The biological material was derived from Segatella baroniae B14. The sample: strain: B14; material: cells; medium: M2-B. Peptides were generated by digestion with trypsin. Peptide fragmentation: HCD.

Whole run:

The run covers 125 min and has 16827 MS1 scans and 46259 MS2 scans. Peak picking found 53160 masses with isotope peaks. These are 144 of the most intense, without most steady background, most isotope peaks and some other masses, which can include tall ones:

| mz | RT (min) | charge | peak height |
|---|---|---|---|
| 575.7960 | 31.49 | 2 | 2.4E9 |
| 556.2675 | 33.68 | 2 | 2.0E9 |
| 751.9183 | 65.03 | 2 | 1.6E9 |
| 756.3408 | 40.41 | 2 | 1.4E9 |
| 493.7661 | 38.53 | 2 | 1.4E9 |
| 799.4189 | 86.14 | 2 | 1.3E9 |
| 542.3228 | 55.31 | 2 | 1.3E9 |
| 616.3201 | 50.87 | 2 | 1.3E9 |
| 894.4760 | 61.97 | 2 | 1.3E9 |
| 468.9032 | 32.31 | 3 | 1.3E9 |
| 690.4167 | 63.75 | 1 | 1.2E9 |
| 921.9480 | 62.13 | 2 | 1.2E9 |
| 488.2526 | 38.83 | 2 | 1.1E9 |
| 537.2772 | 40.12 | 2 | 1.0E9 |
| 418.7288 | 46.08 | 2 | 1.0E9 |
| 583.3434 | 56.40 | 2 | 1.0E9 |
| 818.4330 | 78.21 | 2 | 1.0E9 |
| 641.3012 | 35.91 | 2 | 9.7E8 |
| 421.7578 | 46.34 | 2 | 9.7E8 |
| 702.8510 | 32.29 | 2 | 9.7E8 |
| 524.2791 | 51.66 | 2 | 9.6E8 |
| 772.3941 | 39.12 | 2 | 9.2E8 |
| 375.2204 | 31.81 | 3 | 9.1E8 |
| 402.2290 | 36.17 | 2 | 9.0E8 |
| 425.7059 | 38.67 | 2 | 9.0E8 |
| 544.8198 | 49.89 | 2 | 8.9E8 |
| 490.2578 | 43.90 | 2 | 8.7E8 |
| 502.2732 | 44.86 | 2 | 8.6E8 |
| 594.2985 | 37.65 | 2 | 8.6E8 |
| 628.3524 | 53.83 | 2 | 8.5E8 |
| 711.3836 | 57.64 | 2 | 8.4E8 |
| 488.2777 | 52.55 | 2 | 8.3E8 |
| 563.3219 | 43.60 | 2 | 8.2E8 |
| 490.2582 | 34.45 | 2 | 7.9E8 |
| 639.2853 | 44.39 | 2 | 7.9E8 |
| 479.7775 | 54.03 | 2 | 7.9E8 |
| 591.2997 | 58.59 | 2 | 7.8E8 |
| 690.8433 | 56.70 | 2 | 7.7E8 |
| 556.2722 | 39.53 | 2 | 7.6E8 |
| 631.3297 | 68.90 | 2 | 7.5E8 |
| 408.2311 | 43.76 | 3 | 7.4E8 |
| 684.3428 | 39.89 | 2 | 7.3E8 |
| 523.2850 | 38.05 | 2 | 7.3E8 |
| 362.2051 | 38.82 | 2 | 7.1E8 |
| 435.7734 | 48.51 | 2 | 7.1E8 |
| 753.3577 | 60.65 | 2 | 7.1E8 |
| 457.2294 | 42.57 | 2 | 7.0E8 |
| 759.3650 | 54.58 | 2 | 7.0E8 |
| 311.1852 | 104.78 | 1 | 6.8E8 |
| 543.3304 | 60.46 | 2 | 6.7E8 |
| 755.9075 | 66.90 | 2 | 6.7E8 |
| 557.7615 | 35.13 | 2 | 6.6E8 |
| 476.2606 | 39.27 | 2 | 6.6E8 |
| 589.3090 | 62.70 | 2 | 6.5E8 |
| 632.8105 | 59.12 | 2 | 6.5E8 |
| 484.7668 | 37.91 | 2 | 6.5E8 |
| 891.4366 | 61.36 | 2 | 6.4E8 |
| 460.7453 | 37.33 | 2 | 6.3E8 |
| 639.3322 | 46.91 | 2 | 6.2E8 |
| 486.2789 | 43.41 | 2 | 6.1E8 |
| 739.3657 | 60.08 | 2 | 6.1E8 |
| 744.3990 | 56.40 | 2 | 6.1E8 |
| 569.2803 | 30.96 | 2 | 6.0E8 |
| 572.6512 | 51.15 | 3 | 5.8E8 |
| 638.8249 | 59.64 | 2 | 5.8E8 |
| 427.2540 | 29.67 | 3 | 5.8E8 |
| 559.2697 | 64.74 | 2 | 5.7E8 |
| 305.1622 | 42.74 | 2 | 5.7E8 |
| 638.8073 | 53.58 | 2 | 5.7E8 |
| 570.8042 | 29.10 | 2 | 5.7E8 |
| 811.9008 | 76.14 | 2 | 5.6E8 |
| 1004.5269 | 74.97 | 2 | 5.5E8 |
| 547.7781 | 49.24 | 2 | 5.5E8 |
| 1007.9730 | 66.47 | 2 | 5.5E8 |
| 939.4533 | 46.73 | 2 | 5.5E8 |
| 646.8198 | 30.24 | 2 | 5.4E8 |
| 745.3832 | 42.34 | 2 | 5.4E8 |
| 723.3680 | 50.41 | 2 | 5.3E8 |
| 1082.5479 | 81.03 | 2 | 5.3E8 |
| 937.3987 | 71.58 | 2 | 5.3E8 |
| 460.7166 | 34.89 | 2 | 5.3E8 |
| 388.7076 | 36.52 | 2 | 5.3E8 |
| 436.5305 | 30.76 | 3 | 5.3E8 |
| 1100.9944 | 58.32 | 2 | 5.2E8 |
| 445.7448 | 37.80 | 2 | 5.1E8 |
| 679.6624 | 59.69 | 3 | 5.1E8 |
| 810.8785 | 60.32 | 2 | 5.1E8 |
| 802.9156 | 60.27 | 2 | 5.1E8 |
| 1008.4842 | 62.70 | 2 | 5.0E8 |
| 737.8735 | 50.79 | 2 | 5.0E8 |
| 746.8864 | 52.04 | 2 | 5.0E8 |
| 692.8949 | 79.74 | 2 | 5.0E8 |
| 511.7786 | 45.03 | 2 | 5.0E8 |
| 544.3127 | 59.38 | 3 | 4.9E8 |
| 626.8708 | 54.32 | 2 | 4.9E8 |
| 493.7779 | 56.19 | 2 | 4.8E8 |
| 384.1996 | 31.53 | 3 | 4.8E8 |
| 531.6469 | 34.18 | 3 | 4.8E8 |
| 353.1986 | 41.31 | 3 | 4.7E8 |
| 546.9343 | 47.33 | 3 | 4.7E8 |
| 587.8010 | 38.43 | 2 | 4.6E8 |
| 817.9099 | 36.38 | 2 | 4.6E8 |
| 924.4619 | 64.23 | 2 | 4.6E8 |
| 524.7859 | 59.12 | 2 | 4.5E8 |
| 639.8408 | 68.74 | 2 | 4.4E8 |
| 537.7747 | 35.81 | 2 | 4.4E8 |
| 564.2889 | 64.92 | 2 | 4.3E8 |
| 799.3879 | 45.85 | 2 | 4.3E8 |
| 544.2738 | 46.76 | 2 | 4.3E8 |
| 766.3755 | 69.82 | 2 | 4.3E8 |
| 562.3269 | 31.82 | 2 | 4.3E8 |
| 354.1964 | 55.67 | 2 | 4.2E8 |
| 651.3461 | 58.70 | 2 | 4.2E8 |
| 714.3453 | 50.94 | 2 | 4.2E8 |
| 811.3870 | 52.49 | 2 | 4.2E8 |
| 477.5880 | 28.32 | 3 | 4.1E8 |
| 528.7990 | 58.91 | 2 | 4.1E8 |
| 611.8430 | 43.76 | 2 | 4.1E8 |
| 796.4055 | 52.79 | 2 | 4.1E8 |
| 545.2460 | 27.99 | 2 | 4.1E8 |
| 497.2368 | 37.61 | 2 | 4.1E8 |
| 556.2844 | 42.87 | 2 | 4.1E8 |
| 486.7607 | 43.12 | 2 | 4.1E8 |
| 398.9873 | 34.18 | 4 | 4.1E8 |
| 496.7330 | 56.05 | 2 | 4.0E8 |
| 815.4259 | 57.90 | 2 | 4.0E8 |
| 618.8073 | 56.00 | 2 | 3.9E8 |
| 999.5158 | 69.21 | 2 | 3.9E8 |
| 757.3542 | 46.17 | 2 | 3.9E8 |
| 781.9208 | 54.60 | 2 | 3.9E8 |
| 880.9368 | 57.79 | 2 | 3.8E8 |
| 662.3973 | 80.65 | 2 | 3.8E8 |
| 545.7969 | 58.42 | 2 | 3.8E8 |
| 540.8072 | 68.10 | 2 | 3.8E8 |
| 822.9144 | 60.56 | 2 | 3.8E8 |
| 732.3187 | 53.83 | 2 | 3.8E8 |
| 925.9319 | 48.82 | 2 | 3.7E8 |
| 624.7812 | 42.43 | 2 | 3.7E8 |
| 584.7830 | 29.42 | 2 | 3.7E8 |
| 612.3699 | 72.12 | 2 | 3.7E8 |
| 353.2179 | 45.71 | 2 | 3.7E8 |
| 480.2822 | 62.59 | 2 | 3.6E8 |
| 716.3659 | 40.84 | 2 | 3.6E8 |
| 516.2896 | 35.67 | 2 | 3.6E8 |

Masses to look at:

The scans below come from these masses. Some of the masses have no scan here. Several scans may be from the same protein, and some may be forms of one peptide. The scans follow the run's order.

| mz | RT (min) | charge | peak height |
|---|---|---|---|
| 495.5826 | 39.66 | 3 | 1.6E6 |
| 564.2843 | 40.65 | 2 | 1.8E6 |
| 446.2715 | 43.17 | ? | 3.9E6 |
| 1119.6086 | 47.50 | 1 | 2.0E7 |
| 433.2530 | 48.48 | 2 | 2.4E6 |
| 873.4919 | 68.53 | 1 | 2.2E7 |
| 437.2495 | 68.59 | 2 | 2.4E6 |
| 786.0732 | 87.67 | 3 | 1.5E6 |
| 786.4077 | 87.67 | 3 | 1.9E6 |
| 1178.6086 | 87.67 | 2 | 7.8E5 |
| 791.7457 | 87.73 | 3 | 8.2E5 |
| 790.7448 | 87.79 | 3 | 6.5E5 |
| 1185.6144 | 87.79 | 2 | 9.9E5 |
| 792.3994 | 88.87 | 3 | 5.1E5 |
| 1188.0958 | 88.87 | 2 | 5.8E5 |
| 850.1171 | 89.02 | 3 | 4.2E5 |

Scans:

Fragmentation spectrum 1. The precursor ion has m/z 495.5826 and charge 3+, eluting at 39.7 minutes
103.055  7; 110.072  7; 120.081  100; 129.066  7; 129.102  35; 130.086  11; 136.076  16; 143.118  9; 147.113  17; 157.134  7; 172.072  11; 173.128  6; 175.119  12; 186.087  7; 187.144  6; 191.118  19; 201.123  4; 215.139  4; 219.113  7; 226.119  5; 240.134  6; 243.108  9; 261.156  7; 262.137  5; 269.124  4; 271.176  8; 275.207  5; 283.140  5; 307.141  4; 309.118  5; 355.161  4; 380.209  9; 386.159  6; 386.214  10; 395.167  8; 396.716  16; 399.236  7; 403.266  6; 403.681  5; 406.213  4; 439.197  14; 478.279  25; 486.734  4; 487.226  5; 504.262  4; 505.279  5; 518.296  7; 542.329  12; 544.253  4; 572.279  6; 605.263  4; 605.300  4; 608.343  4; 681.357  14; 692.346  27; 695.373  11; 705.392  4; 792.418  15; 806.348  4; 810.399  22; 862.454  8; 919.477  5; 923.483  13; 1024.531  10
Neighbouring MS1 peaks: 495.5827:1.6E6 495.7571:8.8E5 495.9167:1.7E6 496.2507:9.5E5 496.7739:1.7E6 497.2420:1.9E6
Suggested sequence: FAGNATIEYDQKK, probability 99%
From: N-succinylornithine carbamoyltransferase (argF', D8DU58, Segatella baroniae)
Ion assignments: 120.081: imm F, 129.102: y1-H2O, 130.086: y1-NH3, 136.076: imm Y, 147.113: y1, 191.118: a2, 219.113: b2, 243.108: internal AGN, 275.207: y2, 403.266: y3, 518.296: y4, 544.253: b6-H2O, 681.357: y5, 810.399: y6, 923.483: y7, 1024.531: y8

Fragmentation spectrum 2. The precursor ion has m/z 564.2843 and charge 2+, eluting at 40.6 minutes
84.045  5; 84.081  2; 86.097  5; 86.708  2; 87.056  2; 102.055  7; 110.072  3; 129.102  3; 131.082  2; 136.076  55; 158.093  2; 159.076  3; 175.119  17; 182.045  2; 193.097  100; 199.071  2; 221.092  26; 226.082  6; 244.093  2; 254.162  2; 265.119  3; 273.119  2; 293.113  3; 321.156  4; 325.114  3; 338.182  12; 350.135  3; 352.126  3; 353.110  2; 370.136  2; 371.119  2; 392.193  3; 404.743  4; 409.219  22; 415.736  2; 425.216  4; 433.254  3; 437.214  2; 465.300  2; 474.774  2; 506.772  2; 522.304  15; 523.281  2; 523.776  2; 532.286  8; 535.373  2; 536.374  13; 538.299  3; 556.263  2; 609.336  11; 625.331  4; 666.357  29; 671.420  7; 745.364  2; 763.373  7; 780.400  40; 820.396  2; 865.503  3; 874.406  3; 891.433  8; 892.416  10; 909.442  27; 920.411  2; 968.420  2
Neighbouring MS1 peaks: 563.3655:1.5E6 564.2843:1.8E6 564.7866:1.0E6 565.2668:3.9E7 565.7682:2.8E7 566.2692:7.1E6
Suggested sequence: DM[Oxidation]GHGVNLIR, probability 90%
From: Meso-diaminopimelate D-dehydrogenase (PBR_1759, D8DYD8, Segatella baroniae)
Ion assignments: 86.097: imm L/I, 87.056: imm N, 110.072: imm H, 158.093: y1-NH3, 175.119: y1, 199.071: b2-CH4SO, 404.743: y7++, 433.254: y8++, 474.774: y9-CH4SO++, 506.772: y9++, 532.286: precursor-CH4SO++, 671.420: y6, 865.503: y8
Apparently also in the isolation window: GYENGSLAYR [z=2] - 221.092: b2, 338.182: y2, 350.135: b3, 409.219: y3, 522.304: y4, 609.336: y5, 666.357: y6, 780.400: y7, 909.442: y8

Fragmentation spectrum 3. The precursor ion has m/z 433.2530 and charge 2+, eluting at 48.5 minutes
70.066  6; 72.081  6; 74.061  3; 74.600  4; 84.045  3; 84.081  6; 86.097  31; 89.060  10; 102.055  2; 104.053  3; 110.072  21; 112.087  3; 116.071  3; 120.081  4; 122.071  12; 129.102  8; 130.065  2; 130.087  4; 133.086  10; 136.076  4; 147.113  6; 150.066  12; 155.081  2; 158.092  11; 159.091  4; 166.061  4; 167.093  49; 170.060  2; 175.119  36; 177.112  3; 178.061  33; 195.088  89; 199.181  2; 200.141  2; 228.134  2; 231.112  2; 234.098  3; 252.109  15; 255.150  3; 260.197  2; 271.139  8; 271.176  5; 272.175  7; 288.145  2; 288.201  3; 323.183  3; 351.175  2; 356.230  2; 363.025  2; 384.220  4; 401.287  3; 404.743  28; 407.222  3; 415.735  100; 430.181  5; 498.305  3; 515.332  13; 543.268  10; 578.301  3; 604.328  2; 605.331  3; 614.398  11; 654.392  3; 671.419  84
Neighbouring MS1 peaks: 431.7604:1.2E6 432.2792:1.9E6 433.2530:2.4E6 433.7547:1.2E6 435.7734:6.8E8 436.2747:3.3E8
Relative to scan 2, the neutral mass is about 262.06 Da lighter. Recurring here: scan 2's y1, y6 and y7++.
Suggested sequence: GHGVNLIR, probability 99%
From: Meso-diaminopimelate D-dehydrogenase (PBR_1759, D8DYD8, Segatella baroniae)
Ion assignments: 72.081: imm V, 86.097: imm L/I, 110.072: imm H, 112.087: imm R-NH3, 158.092: y1-NH3, 167.093: a2, 175.119: y1, 195.088: b2, 200.141: internal NL-CO, 228.134: internal NL, 234.098: b3-H2O, 252.109: b3, 271.139: internal GVN, 271.176: y2-NH3, 288.201: y2, 323.183: a4, 351.175: b4, 401.287: y3, 404.743: y7++, 498.305: y4-NH3, 515.332: y4, 578.301: b6, 614.398: y5, 654.392: y6-NH3, 671.419: y6

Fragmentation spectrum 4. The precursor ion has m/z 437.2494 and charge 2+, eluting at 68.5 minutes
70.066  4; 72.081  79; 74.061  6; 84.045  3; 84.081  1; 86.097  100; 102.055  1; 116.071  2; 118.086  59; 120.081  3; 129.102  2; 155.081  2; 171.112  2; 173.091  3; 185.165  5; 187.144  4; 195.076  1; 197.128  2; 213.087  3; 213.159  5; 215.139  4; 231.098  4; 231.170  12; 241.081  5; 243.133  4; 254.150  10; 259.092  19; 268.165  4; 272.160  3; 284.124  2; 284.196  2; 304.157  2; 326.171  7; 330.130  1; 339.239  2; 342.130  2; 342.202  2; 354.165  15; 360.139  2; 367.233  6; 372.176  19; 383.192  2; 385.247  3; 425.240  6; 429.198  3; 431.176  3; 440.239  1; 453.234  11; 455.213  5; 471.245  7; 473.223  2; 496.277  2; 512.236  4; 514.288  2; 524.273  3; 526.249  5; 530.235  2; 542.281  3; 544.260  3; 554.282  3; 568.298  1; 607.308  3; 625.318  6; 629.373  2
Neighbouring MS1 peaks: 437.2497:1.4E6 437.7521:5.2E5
Suggested sequence: EEIVATLV, probability 99%
From: Meso-diaminopimelate D-dehydrogenase (PBR_1759, D8DYD8, Segatella baroniae)
Ion assignments: 72.081: imm V, 74.061: imm T, 84.045: imm E-H2O, 86.097: imm L/I, 102.055: a1, 118.086: y1, 155.081: internal AT-H2O, 171.112: internal VA, 173.091: internal AT, 187.144: internal TL-CO, 197.128: internal TL-H2O, 213.159: y2-H2O, 215.139: internal TL, 231.098: a2, 231.170: y2, 241.081: b2-H2O, 243.133: internal EI, 254.150: internal VAT-H2O, 259.092: b2, 272.160: internal VAT, 284.196: internal IVA, 342.202: internal EIV, 354.165: b3-H2O, 372.176: b3, 385.247: y4-H2O, 453.234: b4-H2O, 471.245: b4, 514.288: a5, 524.273: b5-H2O, 542.281: b5, 625.318: b6-H2O

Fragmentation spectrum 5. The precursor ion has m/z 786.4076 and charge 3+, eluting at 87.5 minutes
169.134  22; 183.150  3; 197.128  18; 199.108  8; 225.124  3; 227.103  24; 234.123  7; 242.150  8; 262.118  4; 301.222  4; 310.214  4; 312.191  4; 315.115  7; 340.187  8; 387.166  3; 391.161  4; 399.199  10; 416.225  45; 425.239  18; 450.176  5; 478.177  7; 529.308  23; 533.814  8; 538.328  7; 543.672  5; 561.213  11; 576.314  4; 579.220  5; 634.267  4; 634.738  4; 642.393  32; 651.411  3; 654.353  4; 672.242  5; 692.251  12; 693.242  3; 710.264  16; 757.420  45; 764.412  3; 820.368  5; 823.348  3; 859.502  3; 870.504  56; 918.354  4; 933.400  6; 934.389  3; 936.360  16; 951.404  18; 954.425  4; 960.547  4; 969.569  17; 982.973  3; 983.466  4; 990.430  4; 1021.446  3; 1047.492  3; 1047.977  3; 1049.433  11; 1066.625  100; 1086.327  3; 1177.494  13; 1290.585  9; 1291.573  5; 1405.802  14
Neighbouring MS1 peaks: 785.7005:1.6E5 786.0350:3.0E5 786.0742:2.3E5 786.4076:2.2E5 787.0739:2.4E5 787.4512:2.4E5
Suggested sequence: LQPGC[Carbamidomethyl]YTMPEIPVIDLLPGSR via the M+1 peak, probability 99%
From: Meso-diaminopimelate D-dehydrogenase (PBR_1759, D8DYD8, Segatella baroniae)
Ion assignments: 169.134: internal PV-CO, 197.128: internal PV, 199.108: internal PE-CO, 225.124: b2-NH3, 227.103: internal PE, 242.150: b2, 310.214: internal IPV, 315.115: internal PGC[Carbamidomethyl], 340.187: internal PEI, 399.199: y4-NH3, 416.225: y4, 425.239: internal PVID, 478.177: internal PGC[Carbamidomethyl]Y, 529.308: y5, 533.814: y10++, 579.220: internal PGC[Carbamidomethyl]YT, 642.393: y6, 651.411: internal PVIDLL, 710.264: internal PGC[Carbamidomethyl]YTM, 757.420: y7, 820.368: b7, 870.504: y8, 933.400: b8-H2O, 951.404: b8, 969.569: y9, 1066.625: y10, 1177.494: b10, 1290.585: b11, 1405.802: y13

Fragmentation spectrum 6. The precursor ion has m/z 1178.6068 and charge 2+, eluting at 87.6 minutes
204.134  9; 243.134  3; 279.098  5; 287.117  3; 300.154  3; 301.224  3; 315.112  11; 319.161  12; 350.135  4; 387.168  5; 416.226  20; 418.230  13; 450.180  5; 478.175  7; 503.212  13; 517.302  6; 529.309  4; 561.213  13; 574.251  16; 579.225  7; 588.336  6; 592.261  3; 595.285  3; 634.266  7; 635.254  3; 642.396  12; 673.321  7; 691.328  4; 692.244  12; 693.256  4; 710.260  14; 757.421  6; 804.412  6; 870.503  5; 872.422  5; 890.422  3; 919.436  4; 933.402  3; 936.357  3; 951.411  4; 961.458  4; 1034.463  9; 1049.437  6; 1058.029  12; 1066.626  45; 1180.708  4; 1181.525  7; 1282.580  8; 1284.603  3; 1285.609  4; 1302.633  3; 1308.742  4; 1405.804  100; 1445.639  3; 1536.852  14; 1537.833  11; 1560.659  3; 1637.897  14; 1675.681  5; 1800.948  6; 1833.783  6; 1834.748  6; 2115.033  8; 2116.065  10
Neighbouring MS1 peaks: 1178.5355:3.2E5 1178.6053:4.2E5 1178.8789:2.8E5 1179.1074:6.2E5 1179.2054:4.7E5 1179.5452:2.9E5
Suggested sequence: LQPGC[Carbamidomethyl]YTMPEIPVIDLLPGSR, probability 99%
From: Meso-diaminopimelate D-dehydrogenase (PBR_1759, D8DYD8, Segatella baroniae)
Ion assignments: 243.134: internal EI, 315.112: internal PGC[Carbamidomethyl], 416.226: y4, 478.175: internal PGC[Carbamidomethyl]Y, 529.309: y5, 579.225: internal PGC[Carbamidomethyl]YT, 642.396: y6, 710.260: internal PGC[Carbamidomethyl]YTM, 757.421: y7, 870.503: y8, 933.402: b8-H2O, 951.411: b8, 1058.029: y19++, 1066.626: y10, 1308.742: y12, 1405.804: y13, 1536.852: y14, 1637.897: y15, 1800.948: y16, 2115.033: y19

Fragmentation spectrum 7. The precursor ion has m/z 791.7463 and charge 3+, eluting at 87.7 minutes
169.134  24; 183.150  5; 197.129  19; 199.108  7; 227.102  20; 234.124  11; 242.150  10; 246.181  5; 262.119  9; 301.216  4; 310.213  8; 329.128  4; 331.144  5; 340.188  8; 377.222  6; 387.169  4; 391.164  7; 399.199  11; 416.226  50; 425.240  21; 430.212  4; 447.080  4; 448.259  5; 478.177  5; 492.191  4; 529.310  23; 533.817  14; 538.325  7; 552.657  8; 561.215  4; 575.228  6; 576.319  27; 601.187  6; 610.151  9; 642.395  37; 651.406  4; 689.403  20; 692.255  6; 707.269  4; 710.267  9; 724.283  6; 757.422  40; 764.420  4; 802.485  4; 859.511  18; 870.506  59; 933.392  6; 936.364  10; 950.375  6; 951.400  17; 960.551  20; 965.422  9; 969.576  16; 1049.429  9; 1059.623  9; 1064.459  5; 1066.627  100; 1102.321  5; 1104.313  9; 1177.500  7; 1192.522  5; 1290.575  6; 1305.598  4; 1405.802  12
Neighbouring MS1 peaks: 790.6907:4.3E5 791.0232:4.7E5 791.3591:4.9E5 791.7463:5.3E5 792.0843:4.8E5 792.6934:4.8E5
Suggested sequence: LQPGC[Carbamidomethyl]YTM[Oxidation]PEIPVIDLLPGSR via the M+1 peak, probability 65%; alternatively LQP[Oxidation]GC[Carbamidomethyl]YTMPEIPVIDLLPGSR via the M+1 peak, probability 20%
From: Meso-diaminopimelate D-dehydrogenase (PBR_1759, D8DYD8, Segatella baroniae)
Ion assignments (first sequence): 169.134: internal PV-CO, 197.129: internal PV, 199.108: internal PE-CO, 227.102: internal PE, 242.150: b2, 310.213: internal IPV, 340.188: internal PEI, 399.199: y4-NH3, 416.226: y4, 425.240: internal PVID, 478.177: internal PGC[Carbamidomethyl]Y, 529.310: y5, 533.817: y10++, 538.325: internal PVIDL, 642.395: y6, 651.406: internal PVIDLL, 757.422: y7, 870.506: y8, 950.375: b8-NH3, 969.576: y9, 1064.459: b9, 1066.627: y10, 1405.802: y13

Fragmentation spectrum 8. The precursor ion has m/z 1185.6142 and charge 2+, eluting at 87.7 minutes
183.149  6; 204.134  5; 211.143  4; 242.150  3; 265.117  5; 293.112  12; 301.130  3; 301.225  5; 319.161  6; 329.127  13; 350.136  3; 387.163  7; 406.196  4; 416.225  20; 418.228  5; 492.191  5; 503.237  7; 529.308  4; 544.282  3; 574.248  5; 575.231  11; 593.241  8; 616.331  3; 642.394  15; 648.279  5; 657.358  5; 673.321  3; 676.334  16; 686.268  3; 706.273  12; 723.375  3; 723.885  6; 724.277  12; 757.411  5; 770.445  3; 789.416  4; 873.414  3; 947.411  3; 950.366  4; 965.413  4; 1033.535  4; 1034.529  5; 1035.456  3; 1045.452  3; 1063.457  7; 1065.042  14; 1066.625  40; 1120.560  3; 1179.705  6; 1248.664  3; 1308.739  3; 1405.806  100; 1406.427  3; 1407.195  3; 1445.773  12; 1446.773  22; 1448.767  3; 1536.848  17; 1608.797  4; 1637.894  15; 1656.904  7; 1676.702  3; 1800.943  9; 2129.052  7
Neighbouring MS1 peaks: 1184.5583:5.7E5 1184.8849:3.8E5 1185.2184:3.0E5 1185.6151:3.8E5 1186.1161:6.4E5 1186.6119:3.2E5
Relative to scan 6, the neutral mass is about 14.01 Da heavier. Recurring here: that scan's y6, y7, y10, y12, y13, y14, y15 and y16. Shifted by that mass, divided by the ion's charge: that scan's b8 to 965.413, y19 to 2129.052, y19++ to 1065.042.
Suggested sequence: LQPGC[Propionamide]YTMPEIPVIDLLPGSR, probability 70%
From: Meso-diaminopimelate D-dehydrogenase (PBR_1759, D8DYD8, Segatella baroniae), if the peptide is right
Ion assignments: 183.149: internal IP-CO, 211.143: internal IP, 242.150: b2, 265.117: internal YT, 329.127: internal PGC[Propionamide], 416.225: y4, 492.191: internal PGC[Propionamide]Y, 529.308: y5, 593.241: internal PGC[Propionamide]YT, 642.394: y6, 724.277: internal PGC[Propionamide]YTM, 757.411: y7, 947.411: b8-H2O, 965.413: b8, 1045.452: b9-NH3, 1065.042: y19++, 1066.625: y10, 1120.560: y20-NH3++, 1179.705: y11, 1308.739: y12, 1405.806: y13, 1536.848: y14, 1637.894: y15, 1800.943: y16, 2129.052: y19

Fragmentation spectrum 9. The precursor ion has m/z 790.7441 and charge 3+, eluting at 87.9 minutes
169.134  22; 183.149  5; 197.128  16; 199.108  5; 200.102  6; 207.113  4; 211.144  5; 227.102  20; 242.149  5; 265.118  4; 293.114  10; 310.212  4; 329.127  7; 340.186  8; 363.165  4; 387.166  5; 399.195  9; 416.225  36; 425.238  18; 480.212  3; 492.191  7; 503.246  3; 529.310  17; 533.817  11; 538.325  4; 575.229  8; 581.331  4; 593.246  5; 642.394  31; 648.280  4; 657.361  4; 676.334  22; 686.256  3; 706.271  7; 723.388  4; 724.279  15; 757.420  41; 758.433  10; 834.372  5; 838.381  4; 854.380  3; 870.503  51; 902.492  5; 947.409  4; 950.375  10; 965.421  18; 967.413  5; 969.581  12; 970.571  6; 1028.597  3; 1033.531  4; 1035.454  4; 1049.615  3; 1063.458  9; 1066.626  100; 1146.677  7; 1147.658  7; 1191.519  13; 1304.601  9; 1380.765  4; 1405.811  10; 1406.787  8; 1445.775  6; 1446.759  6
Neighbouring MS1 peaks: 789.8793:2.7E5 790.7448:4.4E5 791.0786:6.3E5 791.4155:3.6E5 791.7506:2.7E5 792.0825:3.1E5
Against scan 6, this peptide measures about 14.01 Da heavier. Shared peaks include scan 6's y4, y5, y6, y7, y8, y10 and y13. Moved by the same mass: scan 6's b8 to 965.421.
Suggested sequence: LQPGC[Propionamide]YTMPEIPVIDLLPGSR, probability 70%
From: Meso-diaminopimelate D-dehydrogenase (PBR_1759, D8DYD8, Segatella baroniae), if the peptide is right
Ion assignments: 169.134: internal PV-CO, 183.149: internal IP-CO, 197.128: internal PV, 199.108: internal PE-CO, 200.102: y4-NH3++, 211.144: internal IP, 227.102: internal PE, 242.149: b2, 265.118: internal YT, 310.212: internal IPV, 329.127: internal PGC[Propionamide], 340.186: internal PEI, 399.195: y4-NH3, 416.225: y4, 425.238: internal PVID, 492.191: internal PGC[Propionamide]Y, 529.310: y5, 533.817: y10++, 538.325: internal PVIDL, 642.394: y6, 724.279: internal PGC[Propionamide]YTM, 757.420: y7, 870.503: y8, 947.409: b8-H2O, 965.421: b8, 969.581: y9, 1066.626: y10, 1191.519: b10, 1304.601: b11, 1405.811: y13

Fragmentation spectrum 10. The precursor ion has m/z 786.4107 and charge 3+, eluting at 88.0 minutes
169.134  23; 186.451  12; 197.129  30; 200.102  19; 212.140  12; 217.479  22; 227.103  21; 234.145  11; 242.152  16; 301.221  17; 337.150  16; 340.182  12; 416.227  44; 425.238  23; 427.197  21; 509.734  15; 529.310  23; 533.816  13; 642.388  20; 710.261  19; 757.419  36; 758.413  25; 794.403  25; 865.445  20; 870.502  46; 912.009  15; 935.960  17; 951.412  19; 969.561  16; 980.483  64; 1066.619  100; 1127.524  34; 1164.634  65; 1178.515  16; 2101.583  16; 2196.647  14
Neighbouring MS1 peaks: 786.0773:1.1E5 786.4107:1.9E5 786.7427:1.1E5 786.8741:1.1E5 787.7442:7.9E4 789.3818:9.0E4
Suggested sequence: LQPGC[Carbamidomethyl]YTMPEIPVIDLLPGSR via the M+1 peak, probability 90%
From: Meso-diaminopimelate D-dehydrogenase (PBR_1759, D8DYD8, Segatella baroniae)
Ion assignments: 200.102: y4-NH3++, 242.152: b2, 416.227: y4, 425.238: internal PVID, 529.310: y5, 533.816: y10++, 642.388: y6, 710.261: internal PGC[Carbamidomethyl]YTM, 757.419: y7, 870.502: y8, 951.412: b8, 969.561: y9, 1066.619: y10

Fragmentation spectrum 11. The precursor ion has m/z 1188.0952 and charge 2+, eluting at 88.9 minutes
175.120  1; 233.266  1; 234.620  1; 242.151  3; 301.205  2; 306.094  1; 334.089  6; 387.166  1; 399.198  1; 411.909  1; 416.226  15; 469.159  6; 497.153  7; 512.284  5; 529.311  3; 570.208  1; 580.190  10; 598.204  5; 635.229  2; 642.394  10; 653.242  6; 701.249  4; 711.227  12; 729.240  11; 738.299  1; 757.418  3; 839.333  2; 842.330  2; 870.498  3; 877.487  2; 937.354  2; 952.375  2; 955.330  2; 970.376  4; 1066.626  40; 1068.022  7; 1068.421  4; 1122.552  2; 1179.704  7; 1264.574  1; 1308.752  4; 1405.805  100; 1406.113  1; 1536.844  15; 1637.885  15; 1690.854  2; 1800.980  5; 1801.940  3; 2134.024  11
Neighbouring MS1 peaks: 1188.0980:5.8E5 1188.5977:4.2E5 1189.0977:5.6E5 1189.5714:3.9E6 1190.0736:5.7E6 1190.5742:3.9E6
Suggested sequence: LQP[Oxidation]GC[Carbamidomethyl]YTMPEIPVIDLLPGSR via the M+3 peak, probability 90%
From: Meso-diaminopimelate D-dehydrogenase (PBR_1759, D8DYD8, Segatella baroniae)
Ion assignments: 175.120: y1, 242.151: b2, 399.198: y4-NH3, 416.226: y4, 512.284: y5-NH3, 529.311: y5, 642.394: y6, 757.418: y7, 870.498: y8, 1066.626: y10, 1179.704: y11, 1308.752: y12, 1405.805: y13, 1536.844: y14, 1637.885: y15, 1800.980: y16

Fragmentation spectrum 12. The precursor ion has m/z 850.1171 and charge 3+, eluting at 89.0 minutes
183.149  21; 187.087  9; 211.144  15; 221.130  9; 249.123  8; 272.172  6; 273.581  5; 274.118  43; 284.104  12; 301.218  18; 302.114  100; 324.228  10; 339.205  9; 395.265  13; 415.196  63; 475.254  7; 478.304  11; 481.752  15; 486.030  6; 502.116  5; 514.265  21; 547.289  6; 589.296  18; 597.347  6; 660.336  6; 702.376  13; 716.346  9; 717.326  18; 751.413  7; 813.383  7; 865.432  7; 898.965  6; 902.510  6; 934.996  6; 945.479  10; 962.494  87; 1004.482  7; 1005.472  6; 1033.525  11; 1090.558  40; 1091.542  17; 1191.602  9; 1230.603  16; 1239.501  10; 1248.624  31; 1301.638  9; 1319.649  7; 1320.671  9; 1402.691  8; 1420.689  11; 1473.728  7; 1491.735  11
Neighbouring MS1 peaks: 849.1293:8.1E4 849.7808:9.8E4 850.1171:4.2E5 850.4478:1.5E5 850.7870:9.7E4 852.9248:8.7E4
Suggested sequence: no reliable match

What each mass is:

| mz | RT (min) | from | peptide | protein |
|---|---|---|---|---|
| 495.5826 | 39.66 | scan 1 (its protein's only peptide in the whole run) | FAGNATIEYDQKK | argF' (rests on one peptide) |
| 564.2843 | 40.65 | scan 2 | DM[Oxidation]GHGVNLIR | Meso-diaminopimelate D-dehydrogenase (D8DYD8) |
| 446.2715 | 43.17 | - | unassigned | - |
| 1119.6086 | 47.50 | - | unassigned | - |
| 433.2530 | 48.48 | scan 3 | GHGVNLIR | Meso-diaminopimelate D-dehydrogenase (D8DYD8) |
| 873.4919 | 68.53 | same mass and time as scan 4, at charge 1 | EEIVATLV | Meso-diaminopimelate D-dehydrogenase (D8DYD8) |
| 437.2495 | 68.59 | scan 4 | EEIVATLV | Meso-diaminopimelate D-dehydrogenase (D8DYD8) |
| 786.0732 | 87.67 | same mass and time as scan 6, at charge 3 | LQPGC[Carbamidomethyl]YTMPEIPVIDLLPGSR | Meso-diaminopimelate D-dehydrogenase (D8DYD8) |
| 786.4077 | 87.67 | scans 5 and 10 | LQPGC[Carbamidomethyl]YTMPEIPVIDLLPGSR via the M+1 peak | Meso-diaminopimelate D-dehydrogenase (D8DYD8) |
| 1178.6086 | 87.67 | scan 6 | LQPGC[Carbamidomethyl]YTMPEIPVIDLLPGSR | Meso-diaminopimelate D-dehydrogenase (D8DYD8) |
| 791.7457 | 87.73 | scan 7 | LQPGC[Carbamidomethyl]YTM[Oxidation]PEIPVIDLLPGSR via the M+1 peak (site uncertain) | Meso-diaminopimelate D-dehydrogenase (D8DYD8) |
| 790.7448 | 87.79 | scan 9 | LQPGC[Propionamide]YTMPEIPVIDLLPGSR (uncertain) | Meso-diaminopimelate D-dehydrogenase (D8DYD8), if the peptide is right |
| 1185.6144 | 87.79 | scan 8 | LQPGC[Propionamide]YTMPEIPVIDLLPGSR (uncertain) | Meso-diaminopimelate D-dehydrogenase (D8DYD8), if the peptide is right |
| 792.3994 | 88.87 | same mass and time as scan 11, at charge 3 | LQP[Oxidation]GC[Carbamidomethyl]YTMPEIPVIDLLPGSR via the M+3 peak | Meso-diaminopimelate D-dehydrogenase (D8DYD8) |
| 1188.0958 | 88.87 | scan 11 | LQP[Oxidation]GC[Carbamidomethyl]YTMPEIPVIDLLPGSR via the M+3 peak | Meso-diaminopimelate D-dehydrogenase (D8DYD8) |
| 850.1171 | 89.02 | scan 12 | unassigned | - |

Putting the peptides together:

- Scans 2, 3, 4, 5, 6, 7, 10 and 11: 4 peptides of Meso-diaminopimelate D-dehydrogenase (PBR_1759, D8DYD8, Segatella baroniae). These scans cover residues 224-233 and 271-299 of its 299 residues. Scans 8 and 9 may belong here too.